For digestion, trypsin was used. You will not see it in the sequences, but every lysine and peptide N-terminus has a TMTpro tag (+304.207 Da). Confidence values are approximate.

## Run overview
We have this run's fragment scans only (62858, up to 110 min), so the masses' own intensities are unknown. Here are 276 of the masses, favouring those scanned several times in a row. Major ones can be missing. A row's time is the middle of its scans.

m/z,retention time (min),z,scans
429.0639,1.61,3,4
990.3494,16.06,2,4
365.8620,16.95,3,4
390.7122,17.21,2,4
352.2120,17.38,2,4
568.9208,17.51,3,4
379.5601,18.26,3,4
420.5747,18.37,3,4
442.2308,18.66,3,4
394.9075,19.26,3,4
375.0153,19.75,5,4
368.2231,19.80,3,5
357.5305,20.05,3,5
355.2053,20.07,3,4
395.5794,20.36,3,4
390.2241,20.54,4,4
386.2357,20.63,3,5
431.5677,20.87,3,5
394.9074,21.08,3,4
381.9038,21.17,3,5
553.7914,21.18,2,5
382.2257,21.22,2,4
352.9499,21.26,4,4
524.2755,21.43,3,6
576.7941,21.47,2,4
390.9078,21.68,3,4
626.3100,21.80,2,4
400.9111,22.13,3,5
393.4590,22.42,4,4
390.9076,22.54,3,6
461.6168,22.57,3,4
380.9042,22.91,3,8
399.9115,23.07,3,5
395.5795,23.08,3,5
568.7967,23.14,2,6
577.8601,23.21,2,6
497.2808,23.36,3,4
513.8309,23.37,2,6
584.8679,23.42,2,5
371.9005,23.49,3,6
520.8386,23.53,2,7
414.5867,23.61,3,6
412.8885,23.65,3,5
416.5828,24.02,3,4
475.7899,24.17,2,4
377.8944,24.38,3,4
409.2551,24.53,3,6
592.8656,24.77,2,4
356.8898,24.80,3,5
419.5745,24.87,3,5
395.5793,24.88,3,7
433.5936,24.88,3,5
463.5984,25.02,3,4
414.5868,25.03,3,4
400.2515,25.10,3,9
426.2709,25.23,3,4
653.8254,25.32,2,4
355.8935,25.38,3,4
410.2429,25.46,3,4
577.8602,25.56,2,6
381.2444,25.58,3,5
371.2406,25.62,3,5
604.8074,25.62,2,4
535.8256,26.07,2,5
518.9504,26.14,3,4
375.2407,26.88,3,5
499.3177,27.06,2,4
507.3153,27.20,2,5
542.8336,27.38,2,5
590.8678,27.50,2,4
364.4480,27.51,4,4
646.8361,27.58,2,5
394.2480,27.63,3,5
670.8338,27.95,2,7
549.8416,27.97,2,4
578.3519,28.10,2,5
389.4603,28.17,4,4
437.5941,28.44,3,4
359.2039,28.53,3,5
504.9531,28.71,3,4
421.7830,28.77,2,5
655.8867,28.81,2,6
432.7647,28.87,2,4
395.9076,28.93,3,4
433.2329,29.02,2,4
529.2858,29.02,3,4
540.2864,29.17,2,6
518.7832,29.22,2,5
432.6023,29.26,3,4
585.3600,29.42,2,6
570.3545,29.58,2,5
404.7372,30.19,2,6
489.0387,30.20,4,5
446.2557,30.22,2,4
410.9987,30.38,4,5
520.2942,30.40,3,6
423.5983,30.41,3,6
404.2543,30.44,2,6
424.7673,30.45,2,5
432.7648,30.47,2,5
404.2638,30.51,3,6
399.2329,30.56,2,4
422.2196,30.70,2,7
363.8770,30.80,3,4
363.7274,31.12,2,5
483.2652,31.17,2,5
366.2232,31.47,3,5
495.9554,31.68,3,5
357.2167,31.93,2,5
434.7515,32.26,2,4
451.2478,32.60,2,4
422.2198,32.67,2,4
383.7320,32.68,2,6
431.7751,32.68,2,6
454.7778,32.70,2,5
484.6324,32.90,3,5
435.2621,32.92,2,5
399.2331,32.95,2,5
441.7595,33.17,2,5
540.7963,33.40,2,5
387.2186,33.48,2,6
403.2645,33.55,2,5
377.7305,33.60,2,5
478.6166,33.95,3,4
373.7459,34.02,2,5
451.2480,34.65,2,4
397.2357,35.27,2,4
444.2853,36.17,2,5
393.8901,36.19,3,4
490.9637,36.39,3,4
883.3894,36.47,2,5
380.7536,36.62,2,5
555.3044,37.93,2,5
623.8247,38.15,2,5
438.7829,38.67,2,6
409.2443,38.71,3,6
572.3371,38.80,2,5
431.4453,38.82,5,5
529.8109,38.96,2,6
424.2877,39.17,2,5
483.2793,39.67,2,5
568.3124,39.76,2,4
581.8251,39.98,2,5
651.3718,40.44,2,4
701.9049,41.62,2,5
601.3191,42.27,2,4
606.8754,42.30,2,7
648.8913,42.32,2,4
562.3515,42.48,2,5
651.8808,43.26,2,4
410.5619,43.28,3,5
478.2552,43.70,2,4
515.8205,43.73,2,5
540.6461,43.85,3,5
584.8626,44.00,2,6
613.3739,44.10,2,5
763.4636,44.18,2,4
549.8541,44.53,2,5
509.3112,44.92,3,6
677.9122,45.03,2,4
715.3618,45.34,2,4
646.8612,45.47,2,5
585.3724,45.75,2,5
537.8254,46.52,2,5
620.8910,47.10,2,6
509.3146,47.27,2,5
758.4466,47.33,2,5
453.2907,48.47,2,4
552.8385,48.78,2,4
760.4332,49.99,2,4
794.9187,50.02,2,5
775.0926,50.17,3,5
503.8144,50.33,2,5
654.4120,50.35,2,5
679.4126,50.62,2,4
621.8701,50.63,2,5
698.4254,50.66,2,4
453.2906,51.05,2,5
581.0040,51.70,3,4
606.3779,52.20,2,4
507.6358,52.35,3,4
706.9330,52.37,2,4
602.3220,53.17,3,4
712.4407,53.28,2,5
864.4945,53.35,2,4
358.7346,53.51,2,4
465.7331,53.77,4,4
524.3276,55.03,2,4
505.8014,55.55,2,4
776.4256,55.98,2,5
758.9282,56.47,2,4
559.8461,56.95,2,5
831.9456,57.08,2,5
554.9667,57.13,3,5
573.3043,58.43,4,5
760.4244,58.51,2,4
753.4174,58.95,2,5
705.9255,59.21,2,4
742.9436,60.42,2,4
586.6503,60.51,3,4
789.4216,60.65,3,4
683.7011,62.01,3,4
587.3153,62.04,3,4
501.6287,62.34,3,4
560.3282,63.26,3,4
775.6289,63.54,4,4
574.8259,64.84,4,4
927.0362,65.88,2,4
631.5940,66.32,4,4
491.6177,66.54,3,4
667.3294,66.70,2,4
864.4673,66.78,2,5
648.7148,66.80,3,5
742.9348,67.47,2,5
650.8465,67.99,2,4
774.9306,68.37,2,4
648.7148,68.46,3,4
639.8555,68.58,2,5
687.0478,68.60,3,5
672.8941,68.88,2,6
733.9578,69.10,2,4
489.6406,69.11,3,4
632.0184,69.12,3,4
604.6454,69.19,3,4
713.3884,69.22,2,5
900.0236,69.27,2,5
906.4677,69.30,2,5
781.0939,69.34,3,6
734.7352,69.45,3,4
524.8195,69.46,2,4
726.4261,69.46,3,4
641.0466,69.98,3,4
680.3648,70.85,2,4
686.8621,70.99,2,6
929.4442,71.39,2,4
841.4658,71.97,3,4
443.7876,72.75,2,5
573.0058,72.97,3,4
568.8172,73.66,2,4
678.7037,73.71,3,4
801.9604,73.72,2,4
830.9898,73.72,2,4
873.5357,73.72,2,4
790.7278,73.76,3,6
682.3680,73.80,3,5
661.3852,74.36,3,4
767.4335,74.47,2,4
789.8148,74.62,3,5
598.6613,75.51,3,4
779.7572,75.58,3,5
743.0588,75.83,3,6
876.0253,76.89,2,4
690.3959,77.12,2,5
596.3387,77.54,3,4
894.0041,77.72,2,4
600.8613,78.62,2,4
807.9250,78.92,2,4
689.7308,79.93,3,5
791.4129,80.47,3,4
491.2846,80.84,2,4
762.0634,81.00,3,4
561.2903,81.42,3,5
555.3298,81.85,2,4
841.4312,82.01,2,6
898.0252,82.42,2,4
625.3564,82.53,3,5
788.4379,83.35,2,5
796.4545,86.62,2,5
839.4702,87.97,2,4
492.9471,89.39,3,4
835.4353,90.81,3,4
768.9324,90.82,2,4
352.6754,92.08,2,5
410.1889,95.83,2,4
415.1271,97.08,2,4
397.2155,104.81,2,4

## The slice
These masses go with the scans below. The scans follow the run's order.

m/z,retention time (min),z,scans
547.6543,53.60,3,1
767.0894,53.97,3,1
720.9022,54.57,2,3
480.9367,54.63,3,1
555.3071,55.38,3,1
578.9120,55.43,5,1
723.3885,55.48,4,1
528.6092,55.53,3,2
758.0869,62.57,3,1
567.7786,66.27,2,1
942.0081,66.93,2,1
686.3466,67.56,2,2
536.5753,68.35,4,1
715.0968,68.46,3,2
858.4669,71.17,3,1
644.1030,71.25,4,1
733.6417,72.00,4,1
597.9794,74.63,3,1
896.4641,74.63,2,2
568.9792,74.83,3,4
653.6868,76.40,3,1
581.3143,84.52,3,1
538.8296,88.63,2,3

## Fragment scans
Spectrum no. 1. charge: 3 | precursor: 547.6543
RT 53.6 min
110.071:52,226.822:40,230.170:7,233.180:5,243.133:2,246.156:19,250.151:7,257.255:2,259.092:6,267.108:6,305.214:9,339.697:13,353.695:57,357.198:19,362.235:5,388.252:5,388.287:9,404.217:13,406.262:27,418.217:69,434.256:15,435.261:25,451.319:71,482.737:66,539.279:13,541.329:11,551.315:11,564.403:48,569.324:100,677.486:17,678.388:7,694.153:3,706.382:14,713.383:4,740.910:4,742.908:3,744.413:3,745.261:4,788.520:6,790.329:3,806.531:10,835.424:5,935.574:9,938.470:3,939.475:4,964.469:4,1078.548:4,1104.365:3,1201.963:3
Best candidate: TYHEELLK
Estimated confidence: 0.90
Alternatives: TYHEELIK (prob. 0.05)
I/L variants: identical fragment masses.
Interpreted peaks for the leading candidate: Imm-H 110.071, EL internal 243.133, EE internal 259.092, HE internal 267.108, tag ion 305.214, b3 2+ 353.695, b1 406.262, b4 2+ 418.217, y1 451.319, b5 2+ 482.737, b6 2+ 539.279, a2 541.329, b2-H2O 551.315, y2 564.403, b2 569.324, y3 677.486, a3 678.388, b3 706.382, y4-H2O 788.520, y4 806.531, b4 835.424, y5 935.574, b5 964.469

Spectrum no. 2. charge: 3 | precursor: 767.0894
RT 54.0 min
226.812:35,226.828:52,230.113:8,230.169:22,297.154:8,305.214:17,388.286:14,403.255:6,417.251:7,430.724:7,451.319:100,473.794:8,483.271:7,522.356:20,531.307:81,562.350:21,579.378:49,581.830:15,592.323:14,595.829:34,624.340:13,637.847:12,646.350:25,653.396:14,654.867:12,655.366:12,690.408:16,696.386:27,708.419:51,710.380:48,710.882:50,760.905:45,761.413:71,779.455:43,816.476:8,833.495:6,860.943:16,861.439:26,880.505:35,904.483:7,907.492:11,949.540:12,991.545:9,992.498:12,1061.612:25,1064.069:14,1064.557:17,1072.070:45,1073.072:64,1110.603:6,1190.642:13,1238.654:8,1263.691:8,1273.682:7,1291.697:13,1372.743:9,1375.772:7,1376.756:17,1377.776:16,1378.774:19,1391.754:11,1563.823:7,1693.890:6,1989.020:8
Best candidate: RQLMLDETQTAEQK
Estimated confidence: 0.99
Interpreted peaks: TQ internal 230.113, tag ion 305.214, b4 2+ 417.251, y1 451.319, b5 2+ 473.794, b6 2+ 531.307, y2-NH3 562.350, y2 579.378, b7 2+ 595.829, b8 2+ 646.350, y3-H2O 690.408, y3 708.419, b9 2+ 710.380, b9 2+ 13C 710.882, b10 2+ 760.905, prec-NH3 3+ 761.413, y4 779.455, b4-NH3 816.476, b4 833.495, b12 2+ 860.943, b12 2+ 13C 861.439, y5 880.505, y6-NH3 991.545, b6 1061.612, b7 1190.642, y8 1238.654, b8-H2O 1273.682, b8 1291.697

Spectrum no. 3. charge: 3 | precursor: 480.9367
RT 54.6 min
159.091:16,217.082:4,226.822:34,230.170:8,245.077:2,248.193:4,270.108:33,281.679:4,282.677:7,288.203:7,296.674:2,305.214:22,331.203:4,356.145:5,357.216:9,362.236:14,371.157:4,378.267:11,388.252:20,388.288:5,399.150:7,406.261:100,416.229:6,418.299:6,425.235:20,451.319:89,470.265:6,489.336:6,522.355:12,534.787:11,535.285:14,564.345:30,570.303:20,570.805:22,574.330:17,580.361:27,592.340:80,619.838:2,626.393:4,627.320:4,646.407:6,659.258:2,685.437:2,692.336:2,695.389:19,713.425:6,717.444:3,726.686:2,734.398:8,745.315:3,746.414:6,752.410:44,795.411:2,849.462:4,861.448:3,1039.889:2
Best candidate: TWPGDEK
Estimated confidence: 0.99
Interpreted peaks: Imm-W 159.091, DE-CO internal 217.082, DE internal 245.077, PGD internal 270.108, y2-H2O 2+ 281.679, tag ion 305.214, a1 378.267, PGDE internal 399.150, b1 406.261, y5-H2O 2+ 416.229, y5 2+ 425.235, y1 451.319, a2 564.345, b2-H2O 574.330, y2 580.361, b2 592.340, y3 695.389, y4-H2O 734.398, b4 746.414, y4 752.410, y5 849.462, b5 861.448
Looks chimeric with: ILDAPHSDLR (3+, m/z 480.94): y2 288.203, y5 627.320, b3 646.407, b4 717.444, y7 795.411

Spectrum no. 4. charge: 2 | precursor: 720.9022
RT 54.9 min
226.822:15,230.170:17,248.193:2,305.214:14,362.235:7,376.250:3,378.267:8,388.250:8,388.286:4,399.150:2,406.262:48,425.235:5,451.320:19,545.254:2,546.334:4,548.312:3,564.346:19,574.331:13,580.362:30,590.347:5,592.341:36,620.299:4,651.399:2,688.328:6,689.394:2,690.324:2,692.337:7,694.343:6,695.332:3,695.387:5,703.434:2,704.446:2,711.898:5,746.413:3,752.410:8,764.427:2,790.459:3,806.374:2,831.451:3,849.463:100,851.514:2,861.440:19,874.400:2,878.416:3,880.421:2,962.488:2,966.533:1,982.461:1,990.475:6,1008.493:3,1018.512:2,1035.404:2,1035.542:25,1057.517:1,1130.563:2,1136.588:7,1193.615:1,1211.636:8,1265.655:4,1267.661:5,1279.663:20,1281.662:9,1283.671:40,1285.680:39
Same neutral mass as scan 3, in a different charge state and at about the same time. Recurring here: scan 3's b4, b5, y1, y2, y3, y4, y5 and y5 2+.
Best candidate: TWPGDEK
Estimated confidence: 0.99
Interpreted peaks: tag ion 305.214, a1 378.267, PGDE internal 399.150, b1 406.262, y5 2+ 425.235, y1 451.320, a2 564.346, b2-H2O 574.331, y2 580.362, b2 592.341, b3 689.394, y3 695.387, prec-H2O 2+ 711.898, b4 746.413, y4 752.410, y5-H2O 831.451, y5 849.463, b5 861.440, a6 962.488, b6 990.475, y6-NH3 1018.512, y6 1035.542
Looks chimeric with: AVDLSAEK (2+, m/z 720.93): b3 590.347, y3 651.399, b4 703.434, b5 790.459, y5 851.514

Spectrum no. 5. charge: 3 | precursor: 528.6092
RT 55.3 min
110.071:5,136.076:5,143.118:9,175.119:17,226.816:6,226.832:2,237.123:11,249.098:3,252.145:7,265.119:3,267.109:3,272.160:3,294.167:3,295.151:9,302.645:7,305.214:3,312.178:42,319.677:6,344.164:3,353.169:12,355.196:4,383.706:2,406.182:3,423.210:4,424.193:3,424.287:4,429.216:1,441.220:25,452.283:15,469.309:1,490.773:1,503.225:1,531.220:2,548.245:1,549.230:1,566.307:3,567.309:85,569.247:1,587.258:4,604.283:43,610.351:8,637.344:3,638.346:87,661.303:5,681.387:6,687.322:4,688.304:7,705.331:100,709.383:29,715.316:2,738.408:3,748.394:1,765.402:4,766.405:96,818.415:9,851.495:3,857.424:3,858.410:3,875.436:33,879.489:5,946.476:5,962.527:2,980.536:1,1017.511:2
Best candidate: FDAAGITYEHR
Estimated confidence: 0.99
Interpreted peaks: Imm-H 110.071, Imm-Y 136.076, y1 175.119, TY-CO internal 237.123, EH-H2O internal 249.098, TY internal 265.119, EH internal 267.109, GIT internal 272.160, y2-H2O 294.167, y2-NH3 295.151, y4 2+ 302.645, tag ion 305.214, y2 312.178, y5-H2O 2+ 344.164, y5 2+ 353.169, y3-H2O 423.210, y3-NH3 424.193, a1 424.287, y7-H2O 2+ 429.216, y3 441.220, b1 452.283, TYEH internal 531.220, b2 567.309, y4-NH3 587.258, y4 604.283, a3 610.351, b3 638.346, a4 681.387, y5-H2O 687.322, y5-NH3 688.304, y5 705.331, b4 709.383, a5 738.408, b5-H2O 748.394, b5 766.405, y6 818.415, a6 851.495, y7-H2O 857.424, y7-NH3 858.410, y7 875.436, b6 879.489, y8 946.476, b7-H2O 962.527, b7 980.536, y9 1017.511

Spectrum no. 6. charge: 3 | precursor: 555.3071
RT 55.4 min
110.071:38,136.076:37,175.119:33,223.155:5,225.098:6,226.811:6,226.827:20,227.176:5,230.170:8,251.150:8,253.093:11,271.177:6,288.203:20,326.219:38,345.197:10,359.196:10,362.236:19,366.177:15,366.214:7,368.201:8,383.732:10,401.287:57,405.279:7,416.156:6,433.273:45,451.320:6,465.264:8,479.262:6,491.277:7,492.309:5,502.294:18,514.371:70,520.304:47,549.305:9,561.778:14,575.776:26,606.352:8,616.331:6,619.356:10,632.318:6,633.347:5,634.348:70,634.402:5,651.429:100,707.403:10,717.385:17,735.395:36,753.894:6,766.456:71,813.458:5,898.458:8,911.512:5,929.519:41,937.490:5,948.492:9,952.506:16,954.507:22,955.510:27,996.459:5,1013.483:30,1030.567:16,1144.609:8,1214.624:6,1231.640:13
Best candidate: GASNTYDHLIIR
Estimated confidence: 0.99
Interpreted peaks: Imm-H 110.071, Imm-Y 136.076, y1 175.119, HL-CO internal 223.155, DH-CO internal 225.098, LI internal 227.176, HL internal 251.150, DH internal 253.093, y2-NH3 271.177, y2 288.203, y5 2+ 326.219, b1 362.236, DHL internal 366.177, y6 2+ 383.732, y3 401.287, a2 405.279, YDH internal 416.156, b2 433.273, y7 2+ 465.264, DHLI internal 479.262, a3 492.309, b3-H2O 502.294, y4 514.371, b3 520.304, prec-H2O 3+ 549.305, b8 2+ 575.776, a4 606.352, b9 2+ 632.318, b4 634.348, y5-NH3 634.402, y5 651.429, a5 707.403, b5-H2O 717.385, b5 735.395, y6 766.456, b6 898.458, y7-H2O 911.512, y7 929.519, b7-NH3 996.459, b7 1013.483, y8 1030.567, y9 1144.609, y10-NH3 1214.624, y10 1231.640

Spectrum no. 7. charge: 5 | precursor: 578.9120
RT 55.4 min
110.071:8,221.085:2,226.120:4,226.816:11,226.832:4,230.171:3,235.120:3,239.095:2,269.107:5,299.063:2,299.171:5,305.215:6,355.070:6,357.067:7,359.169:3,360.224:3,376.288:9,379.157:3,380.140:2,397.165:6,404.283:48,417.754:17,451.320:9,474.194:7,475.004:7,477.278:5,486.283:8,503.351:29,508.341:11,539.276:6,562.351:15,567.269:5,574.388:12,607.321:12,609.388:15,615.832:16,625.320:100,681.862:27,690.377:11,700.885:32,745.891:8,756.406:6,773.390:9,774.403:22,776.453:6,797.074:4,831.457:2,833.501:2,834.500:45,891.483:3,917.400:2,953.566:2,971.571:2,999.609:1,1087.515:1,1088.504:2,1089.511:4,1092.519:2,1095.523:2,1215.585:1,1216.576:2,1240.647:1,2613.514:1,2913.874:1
Best candidate: VVASDDRSDIQGLQMHPQTGK
Estimated confidence: 0.99
Interpreted peaks: Imm-H 110.071, PQ internal 226.120, HP internal 235.120, MH internal 269.107, IQG internal 299.171, tag ion 305.215, DRS internal 359.169, y4-H2O 2+ 360.224, a1 376.288, QMH internal 397.165, b1 404.283, y5 2+ 417.754, y1 451.320, SDDR internal 474.194, y6-H2O 2+ 477.278, y6 2+ 486.283, b2 503.351, y2 508.341, b3 574.388, y8-NH3 2+ 607.321, y3 609.388, y8 2+ 615.832, b9 2+ 625.320, b10 2+ 681.862, y10 2+ 700.885, b11 2+ 745.891, y11-NH3 2+ 756.406, b12 2+ 774.403, b5 776.453, y5 834.500

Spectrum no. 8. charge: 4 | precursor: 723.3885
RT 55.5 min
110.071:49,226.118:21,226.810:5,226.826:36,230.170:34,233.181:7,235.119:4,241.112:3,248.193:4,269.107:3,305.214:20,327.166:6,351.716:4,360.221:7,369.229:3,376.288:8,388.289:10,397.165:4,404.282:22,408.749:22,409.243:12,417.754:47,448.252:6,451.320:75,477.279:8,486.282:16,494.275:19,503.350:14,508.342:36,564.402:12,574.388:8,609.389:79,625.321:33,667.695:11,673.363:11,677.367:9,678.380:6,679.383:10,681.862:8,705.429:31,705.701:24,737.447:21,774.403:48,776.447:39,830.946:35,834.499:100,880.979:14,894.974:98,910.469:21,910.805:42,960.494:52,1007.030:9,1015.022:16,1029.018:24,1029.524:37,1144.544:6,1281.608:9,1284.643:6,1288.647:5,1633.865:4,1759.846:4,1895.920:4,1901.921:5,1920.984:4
The same neutral mass as scan 7, in a different charge state and at about the same time. Shared peaks include that scan's b10 2+, b12 2+, y1, y2, y3, y5, y5 2+ and y6 2+.
Best candidate: VVASDDRSDIQGLQMHPQTGK
Estimated confidence: 0.99
Interpreted peaks: Imm-H 110.071, PQ internal 226.118, HP internal 235.119, MH-CO internal 241.112, MH internal 269.107, tag ion 305.214, PQT internal 327.166, y4-H2O 2+ 360.221, y4 2+ 369.229, a1 376.288, QMH internal 397.165, b1 404.282, y5-H2O 2+ 408.749, y5-NH3 2+ 409.243, y5 2+ 417.754, y1 451.320, y6-H2O 2+ 477.279, y6 2+ 486.282, b2 503.350, y2 508.342, b3 574.388, y3 609.389, b9 2+ 625.321, b10 2+ 681.862, y16 3+ 705.701, y4 737.447, b12 2+ 774.403, b5 776.447, b13 2+ 830.946, y5 834.499, b14 2+ 894.974, b15 2+ 960.494, b16 2+ 1029.018, b16 2+ 13C 1029.524

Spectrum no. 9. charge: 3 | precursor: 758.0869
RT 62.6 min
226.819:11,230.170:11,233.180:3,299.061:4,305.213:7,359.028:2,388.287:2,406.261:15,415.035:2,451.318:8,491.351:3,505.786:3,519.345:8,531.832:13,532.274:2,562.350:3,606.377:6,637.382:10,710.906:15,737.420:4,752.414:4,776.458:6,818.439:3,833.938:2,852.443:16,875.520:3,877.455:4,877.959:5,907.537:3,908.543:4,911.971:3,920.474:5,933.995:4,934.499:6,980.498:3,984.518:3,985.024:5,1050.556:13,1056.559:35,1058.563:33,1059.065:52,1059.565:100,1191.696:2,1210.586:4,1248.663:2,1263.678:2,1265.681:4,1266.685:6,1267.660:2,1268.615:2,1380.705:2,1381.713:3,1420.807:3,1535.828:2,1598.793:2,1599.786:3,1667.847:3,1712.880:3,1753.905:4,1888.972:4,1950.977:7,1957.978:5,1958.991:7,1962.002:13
Best candidate: TISMDQTEGLVRGEK
Estimated confidence: 0.99
Interpreted peaks: tag ion 305.213, b1 406.261, y1 451.318, a2 491.351, b2 519.345, y7 2+ 531.832, y2-H2O 562.350, b3 606.377, y3 637.382, y10 2+ 710.906, b4 737.420, prec-NH3 3+ 752.414, y4-NH3 776.458, b12 2+ 818.439, y12 2+ 833.938, b5 852.443, y5-NH3 875.520, y13 2+ 877.455, y13 2+ 13C 877.959, y14 2+ 933.995, y14 2+ 13C 934.499, b6 980.498, y8 1191.696, b8 1210.586, b10 1380.705, b10 13C 1381.713, y10 1420.807, y11 1535.828, y13 1753.905

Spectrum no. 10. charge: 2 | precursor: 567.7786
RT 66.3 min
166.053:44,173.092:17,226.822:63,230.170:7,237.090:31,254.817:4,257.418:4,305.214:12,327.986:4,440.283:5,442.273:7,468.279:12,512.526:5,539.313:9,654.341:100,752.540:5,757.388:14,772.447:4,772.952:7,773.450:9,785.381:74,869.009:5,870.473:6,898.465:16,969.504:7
Best candidate: YADMLAM(ox)
Estimated confidence: 0.99
Interpreted peaks: y1 166.053, y2-CH4SO 173.092, y2 237.090, tag ion 305.214, a1 440.283, b1 468.279, b2 539.313, b3 654.341, a4 757.388, b4 785.381, a5 870.473, b5 898.465, b6 969.504

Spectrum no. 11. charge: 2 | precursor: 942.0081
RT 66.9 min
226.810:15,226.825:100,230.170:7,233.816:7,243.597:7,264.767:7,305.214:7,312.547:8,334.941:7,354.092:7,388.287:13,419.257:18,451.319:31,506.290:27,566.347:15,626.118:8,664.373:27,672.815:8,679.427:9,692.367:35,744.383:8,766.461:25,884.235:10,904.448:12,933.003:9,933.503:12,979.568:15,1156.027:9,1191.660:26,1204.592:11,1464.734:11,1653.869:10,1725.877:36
Best candidate: NSWPDNVSLDK
Estimated confidence: 0.99
Interpreted peaks: tag ion 305.214, b1 419.257, y1 451.319, b2 506.290, y2 566.347, a3 664.373, y3 679.427, b3 692.367, y4 766.461, b5 904.448, prec-H2O 2+ 933.003, prec-NH3 2+ 933.503, y6 979.568, y8 1191.660, b8 1204.592

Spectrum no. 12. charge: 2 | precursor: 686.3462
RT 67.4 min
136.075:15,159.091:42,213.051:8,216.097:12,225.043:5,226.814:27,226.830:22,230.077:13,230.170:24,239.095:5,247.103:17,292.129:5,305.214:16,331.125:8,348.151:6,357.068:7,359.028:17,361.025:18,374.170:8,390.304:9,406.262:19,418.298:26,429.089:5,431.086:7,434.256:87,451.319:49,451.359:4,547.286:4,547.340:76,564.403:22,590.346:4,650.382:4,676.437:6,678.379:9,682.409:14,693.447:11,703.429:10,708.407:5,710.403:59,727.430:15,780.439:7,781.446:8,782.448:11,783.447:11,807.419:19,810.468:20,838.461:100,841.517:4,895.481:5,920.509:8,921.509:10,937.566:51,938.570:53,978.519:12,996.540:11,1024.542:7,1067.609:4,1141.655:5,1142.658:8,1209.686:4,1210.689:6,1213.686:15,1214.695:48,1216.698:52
Best candidate: LEYQWTNN
Estimated confidence: 0.98
Interpreted peaks: Imm-Y 136.075, Imm-W 159.091, y2-NH3 230.077, y2 247.103, tag ion 305.214, y3-NH3 331.125, y3 348.151, a1 390.304, b1 418.298, b2 547.340, a3 682.409, b3 710.403, a4 810.468, b4 838.461, a5 996.540, b5 1024.542

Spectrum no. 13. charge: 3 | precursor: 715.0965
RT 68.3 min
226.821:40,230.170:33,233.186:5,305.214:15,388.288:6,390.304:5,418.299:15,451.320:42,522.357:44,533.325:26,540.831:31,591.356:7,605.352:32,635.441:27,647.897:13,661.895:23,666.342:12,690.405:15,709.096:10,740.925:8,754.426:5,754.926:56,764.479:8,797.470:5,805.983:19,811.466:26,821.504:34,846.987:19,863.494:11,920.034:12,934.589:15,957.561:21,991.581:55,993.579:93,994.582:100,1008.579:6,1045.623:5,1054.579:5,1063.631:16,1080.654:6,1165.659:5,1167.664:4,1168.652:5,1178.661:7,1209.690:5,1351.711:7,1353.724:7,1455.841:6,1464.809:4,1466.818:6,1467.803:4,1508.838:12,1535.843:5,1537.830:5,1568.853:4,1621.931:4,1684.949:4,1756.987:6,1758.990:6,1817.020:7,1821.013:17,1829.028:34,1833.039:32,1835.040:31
Best candidate: LDKDELGEIAK
Estimated confidence: 0.99
Interpreted peaks: tag ion 305.214, a1 390.304, b1 418.299, y1 451.320, y2 522.357, b2 533.325, b4 2+ 540.831, b5 2+ 605.352, y3 635.441, b6 2+ 661.895, b7 2+ 690.405, prec-H2O 3+ 709.096, b8 2+ 754.926, y4 764.479, y9-NH3 2+ 797.470, y9 2+ 805.983, b9 2+ 811.466, y5 821.504, b10 2+ 846.987, y10 2+ 863.494, y6 934.589, y7-H2O 1045.623, y7 1063.631, b4 1080.654, y8 1178.661, b5 1209.690, b8 1508.838, b9 1621.931

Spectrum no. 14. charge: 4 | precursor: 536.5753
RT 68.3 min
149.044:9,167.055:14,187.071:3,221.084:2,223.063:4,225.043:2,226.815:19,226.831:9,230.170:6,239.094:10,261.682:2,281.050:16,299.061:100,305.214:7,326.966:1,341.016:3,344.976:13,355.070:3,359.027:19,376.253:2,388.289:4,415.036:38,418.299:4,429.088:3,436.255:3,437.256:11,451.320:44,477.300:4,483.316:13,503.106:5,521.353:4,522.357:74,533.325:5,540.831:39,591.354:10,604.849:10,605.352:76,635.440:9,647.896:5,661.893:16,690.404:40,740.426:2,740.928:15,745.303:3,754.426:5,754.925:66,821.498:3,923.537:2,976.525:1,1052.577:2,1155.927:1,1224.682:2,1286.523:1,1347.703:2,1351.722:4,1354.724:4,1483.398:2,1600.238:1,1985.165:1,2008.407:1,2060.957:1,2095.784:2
Same neutral mass as scan 13, in a different charge state and at about the same time. Shared peaks include that scan's b5 2+, b6 2+, b7 2+, b8 2+, y1, y2, y3 and y5.
Best candidate: LDKDELGEIAK
Estimated confidence: 0.99
Interpreted peaks: GE internal 187.071, y2 2+ 261.682, tag ion 305.214, b1 418.299, y1 451.320, b3 2+ 483.316, y2 522.357, b2 533.325, b4 2+ 540.831, b5 2+ 605.352, y3 635.440, b6 2+ 661.893, b7 2+ 690.404, b8 2+ 754.925, y5 821.498

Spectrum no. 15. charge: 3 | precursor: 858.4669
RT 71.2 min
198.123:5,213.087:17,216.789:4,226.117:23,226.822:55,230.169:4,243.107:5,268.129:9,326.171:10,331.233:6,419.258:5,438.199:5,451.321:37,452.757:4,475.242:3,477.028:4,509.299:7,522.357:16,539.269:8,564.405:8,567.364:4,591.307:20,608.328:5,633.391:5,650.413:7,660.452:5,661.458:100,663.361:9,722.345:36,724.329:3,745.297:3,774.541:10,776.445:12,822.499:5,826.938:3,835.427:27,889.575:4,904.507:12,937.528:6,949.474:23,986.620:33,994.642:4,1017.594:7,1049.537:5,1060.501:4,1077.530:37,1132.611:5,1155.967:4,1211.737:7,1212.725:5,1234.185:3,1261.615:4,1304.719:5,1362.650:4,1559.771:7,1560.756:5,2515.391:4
Best candidate: NGDMLNQPSTPQPDIPLK
Estimated confidence: 0.99
Interpreted peaks: QP-CO internal 198.123, PD internal 213.087, QP internal 226.117, NQ internal 243.107, PDI internal 326.171, y3 2+ 331.233, b1 419.258, PQPD internal 438.199, y1 451.321, y2 564.405, b3 591.307, y3 661.458, b4 722.345, y4 774.541, b5 835.427, y5 889.575, b6 949.474, y6 986.620, a7 1049.537, b7-NH3 1060.501, b7 1077.530, y8 1211.737, b9 1261.615, b10 1362.650

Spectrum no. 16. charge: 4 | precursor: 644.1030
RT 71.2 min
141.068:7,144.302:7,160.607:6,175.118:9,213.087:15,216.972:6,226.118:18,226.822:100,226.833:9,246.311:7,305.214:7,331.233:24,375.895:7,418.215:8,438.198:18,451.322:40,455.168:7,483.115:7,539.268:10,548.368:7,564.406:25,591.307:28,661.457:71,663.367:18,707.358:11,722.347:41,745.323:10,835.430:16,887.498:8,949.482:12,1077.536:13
Same neutral mass as scan 15, at another charge and at about the same time. The peaks in common include that scan's b4, b5, b6, b7, y1, y2, y3 and y3 2+.
Best candidate: NGDMLNQPSTPQPDIPLK
Estimated confidence: 0.90
Interpreted peaks: PD internal 213.087, QP internal 226.118, tag ion 305.214, y3 2+ 331.233, PQPD internal 438.198, y1 451.322, y2 564.406, b3 591.307, y3 661.457, b4 722.347, b5 835.430, b6 949.482, b7 1077.536

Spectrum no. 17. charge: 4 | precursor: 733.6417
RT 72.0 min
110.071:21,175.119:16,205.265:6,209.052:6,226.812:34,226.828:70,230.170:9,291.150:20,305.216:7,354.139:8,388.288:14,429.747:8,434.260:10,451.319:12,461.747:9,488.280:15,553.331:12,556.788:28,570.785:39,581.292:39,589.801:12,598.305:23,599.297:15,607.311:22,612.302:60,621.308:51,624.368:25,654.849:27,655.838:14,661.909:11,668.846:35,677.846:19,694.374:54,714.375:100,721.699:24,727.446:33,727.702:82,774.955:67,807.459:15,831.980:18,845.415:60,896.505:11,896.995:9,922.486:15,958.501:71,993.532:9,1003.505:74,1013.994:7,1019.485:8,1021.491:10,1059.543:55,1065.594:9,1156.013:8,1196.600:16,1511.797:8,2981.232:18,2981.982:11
Best candidate: EM(ox)LLDAM(ox)ENPEKYPQLTIR
Estimated confidence: 0.99
Interpreted peaks: y1 175.119, tag ion 305.216, b1 434.260, PQLTI internal 553.331, b2 581.292, y8 2+ 661.909, b3 694.374, y6 727.446, y10 2+ 774.955, b4 807.459, y11 2+ 831.980, y12 2+ 896.505, b5 922.486, b6 993.532

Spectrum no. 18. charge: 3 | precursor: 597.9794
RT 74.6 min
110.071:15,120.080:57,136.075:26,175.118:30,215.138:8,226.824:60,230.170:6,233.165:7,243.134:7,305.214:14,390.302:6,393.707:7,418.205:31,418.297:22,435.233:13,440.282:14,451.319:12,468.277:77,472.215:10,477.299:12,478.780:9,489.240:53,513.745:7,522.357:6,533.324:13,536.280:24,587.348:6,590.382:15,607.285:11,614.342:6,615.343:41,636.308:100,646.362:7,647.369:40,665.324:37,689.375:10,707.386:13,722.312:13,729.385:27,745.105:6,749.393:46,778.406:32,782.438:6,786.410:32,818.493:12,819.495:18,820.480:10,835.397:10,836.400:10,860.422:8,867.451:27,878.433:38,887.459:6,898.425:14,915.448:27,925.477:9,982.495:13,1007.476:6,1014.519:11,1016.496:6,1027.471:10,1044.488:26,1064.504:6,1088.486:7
Best candidate: IN(deam)NYGFIETPYR
Estimated confidence: 0.95
Interpreted peaks: Imm-F 120.080, Imm-Y 136.075, y1 175.118, tag ion 305.214, a1 390.302, y3-NH3 418.205, b1 418.297, y3 435.233, b2 533.324, y4 536.280, b3 647.369, y5 665.324, y6 778.406, b5 867.451, y7 925.477, y8 982.495, b6 1014.519

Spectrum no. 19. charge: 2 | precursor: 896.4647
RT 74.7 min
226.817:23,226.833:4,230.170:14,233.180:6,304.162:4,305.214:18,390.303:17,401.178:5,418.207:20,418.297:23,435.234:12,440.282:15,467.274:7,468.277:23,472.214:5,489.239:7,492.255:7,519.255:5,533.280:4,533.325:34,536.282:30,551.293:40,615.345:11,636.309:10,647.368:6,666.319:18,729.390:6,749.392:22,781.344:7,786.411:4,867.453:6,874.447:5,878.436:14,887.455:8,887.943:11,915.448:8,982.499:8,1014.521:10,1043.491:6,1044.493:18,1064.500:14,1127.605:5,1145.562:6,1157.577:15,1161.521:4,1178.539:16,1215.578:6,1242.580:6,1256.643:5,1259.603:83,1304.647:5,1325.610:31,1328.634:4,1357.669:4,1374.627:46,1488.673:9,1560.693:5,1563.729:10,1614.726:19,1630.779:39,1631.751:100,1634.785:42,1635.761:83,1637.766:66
Same neutral mass as scan 18, at another charge and at about the same time. Recurring here: that scan's b1, b2, b3, b5, b6, y3, y4 and y8.
Best candidate: IN(deam)NYGFIETPYR
Estimated confidence: 0.99
Interpreted peaks: tag ion 305.214, a1 390.303, y3-NH3 418.207, b1 418.297, y3 435.234, y4-NH3 519.255, b2 533.325, y4 536.282, b3 647.368, b5 867.453, prec-H2O 2+ 887.455, y8 982.499, b6 1014.521, b7 1127.605, y9 1145.562, y10-NH3 1242.580, b8 1256.643, y10 1259.603, y11 1374.627

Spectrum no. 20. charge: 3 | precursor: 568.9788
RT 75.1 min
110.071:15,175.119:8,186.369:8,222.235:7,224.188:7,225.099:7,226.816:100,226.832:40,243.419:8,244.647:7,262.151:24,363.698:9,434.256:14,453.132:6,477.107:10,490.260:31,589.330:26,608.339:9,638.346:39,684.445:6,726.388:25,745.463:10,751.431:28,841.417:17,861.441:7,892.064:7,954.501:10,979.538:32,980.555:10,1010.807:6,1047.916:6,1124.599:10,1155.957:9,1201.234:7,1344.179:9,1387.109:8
Best candidate: EFGLLDHVVESR
Estimated confidence: 0.50
Alternatives: EFGLIDHVVESR (prob. 0.50)
I/L variants: identical fragment masses.
Interpreted peaks for the leading candidate: Imm-H 110.071, y1 175.119, y2 262.151, y6 2+ 363.698, b1 434.256, y4 490.260, y5 589.330, b8 2+ 608.339, b3 638.346, y6 726.388, b4 751.431, y7 841.417, y8 954.501, b6 979.538, y10 1124.599

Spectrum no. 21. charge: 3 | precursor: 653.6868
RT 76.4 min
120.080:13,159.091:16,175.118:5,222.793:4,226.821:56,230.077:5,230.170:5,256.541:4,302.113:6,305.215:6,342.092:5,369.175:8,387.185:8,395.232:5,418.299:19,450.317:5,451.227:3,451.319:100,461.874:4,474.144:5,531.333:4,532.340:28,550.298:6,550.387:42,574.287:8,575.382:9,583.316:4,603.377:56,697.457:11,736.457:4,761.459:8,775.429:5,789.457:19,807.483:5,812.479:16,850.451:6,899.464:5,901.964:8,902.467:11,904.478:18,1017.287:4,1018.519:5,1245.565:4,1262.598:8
Best candidate: INAWDNEDFVK
Estimated confidence: 0.99
Interpreted peaks: Imm-F 120.080, Imm-W 159.091, DN internal 230.077, WD internal 302.113, tag ion 305.215, b1 418.299, y1 451.319, DNED internal 474.144, b2 532.340, y2 550.387, a3 575.382, b3 603.377, y3 697.457, a4 761.459, b4 789.457, y4 812.479, b5 904.478, b6 1018.519, b8-NH3 1245.565, b8 1262.598

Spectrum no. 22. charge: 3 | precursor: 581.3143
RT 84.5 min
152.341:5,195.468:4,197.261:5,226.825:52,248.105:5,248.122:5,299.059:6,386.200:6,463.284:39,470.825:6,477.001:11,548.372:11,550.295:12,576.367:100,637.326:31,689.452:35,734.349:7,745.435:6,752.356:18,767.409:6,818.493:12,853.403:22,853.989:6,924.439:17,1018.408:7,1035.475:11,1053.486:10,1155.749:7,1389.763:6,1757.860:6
Best candidate: SALIEATDSFRDL
Estimated confidence: 0.99
Interpreted peaks: y3-NH3 386.200, b2 463.284, a3 548.372, y4 550.295, b3 576.367, y5 637.326, b4 689.452, y6-H2O 734.349, y6 752.356, b5 818.493, y7 853.403, y8 924.439, y9-H2O 1035.475, y9 1053.486

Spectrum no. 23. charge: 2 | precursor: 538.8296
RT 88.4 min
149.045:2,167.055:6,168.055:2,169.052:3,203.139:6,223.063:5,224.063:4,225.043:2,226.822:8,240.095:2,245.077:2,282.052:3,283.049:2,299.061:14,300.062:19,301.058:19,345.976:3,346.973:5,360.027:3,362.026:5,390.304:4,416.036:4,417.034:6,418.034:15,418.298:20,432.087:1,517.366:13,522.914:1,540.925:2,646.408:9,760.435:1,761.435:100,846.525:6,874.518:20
Best candidate: LVEDLIA
Estimated confidence: 0.40
Alternatives: IVEDLLA (prob. 0.10)
I/L variants: identical fragment masses.
Interpreted peaks for the leading candidate: y2 203.139, ED internal 245.077, a1 390.304, b1 418.298, b2 517.366, b3 646.408, b4 761.435, a5 846.525, b5 874.518

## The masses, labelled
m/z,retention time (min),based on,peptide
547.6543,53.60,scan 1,TYHEELLK
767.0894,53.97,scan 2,RQLMLDETQTAEQK
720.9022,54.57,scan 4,TWPGDEK
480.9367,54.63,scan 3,TWPGDEK
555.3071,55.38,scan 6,GASNTYDHLIIR
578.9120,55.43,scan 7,VVASDDRSDIQGLQMHPQTGK
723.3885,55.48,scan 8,VVASDDRSDIQGLQMHPQTGK
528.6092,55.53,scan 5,FDAAGITYEHR
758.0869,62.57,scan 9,TISMDQTEGLVRGEK
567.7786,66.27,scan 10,YADMLAM(ox)
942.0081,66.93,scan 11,NSWPDNVSLDK
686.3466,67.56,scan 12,LEYQWTNN
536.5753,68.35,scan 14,LDKDELGEIAK
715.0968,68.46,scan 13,LDKDELGEIAK
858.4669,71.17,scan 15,NGDMLNQPSTPQPDIPLK
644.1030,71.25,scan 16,NGDMLNQPSTPQPDIPLK
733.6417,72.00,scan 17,EM(ox)LLDAM(ox)ENPEKYPQLTIR
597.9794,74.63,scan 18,IN(deam)NYGFIETPYR
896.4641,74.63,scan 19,IN(deam)NYGFIETPYR
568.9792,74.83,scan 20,EFGLLDHVVESR (I or L uncertain)
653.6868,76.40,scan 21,INAWDNEDFVK
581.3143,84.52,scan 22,SALIEATDSFRDL
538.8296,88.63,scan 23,LVEDLIA (only a guess)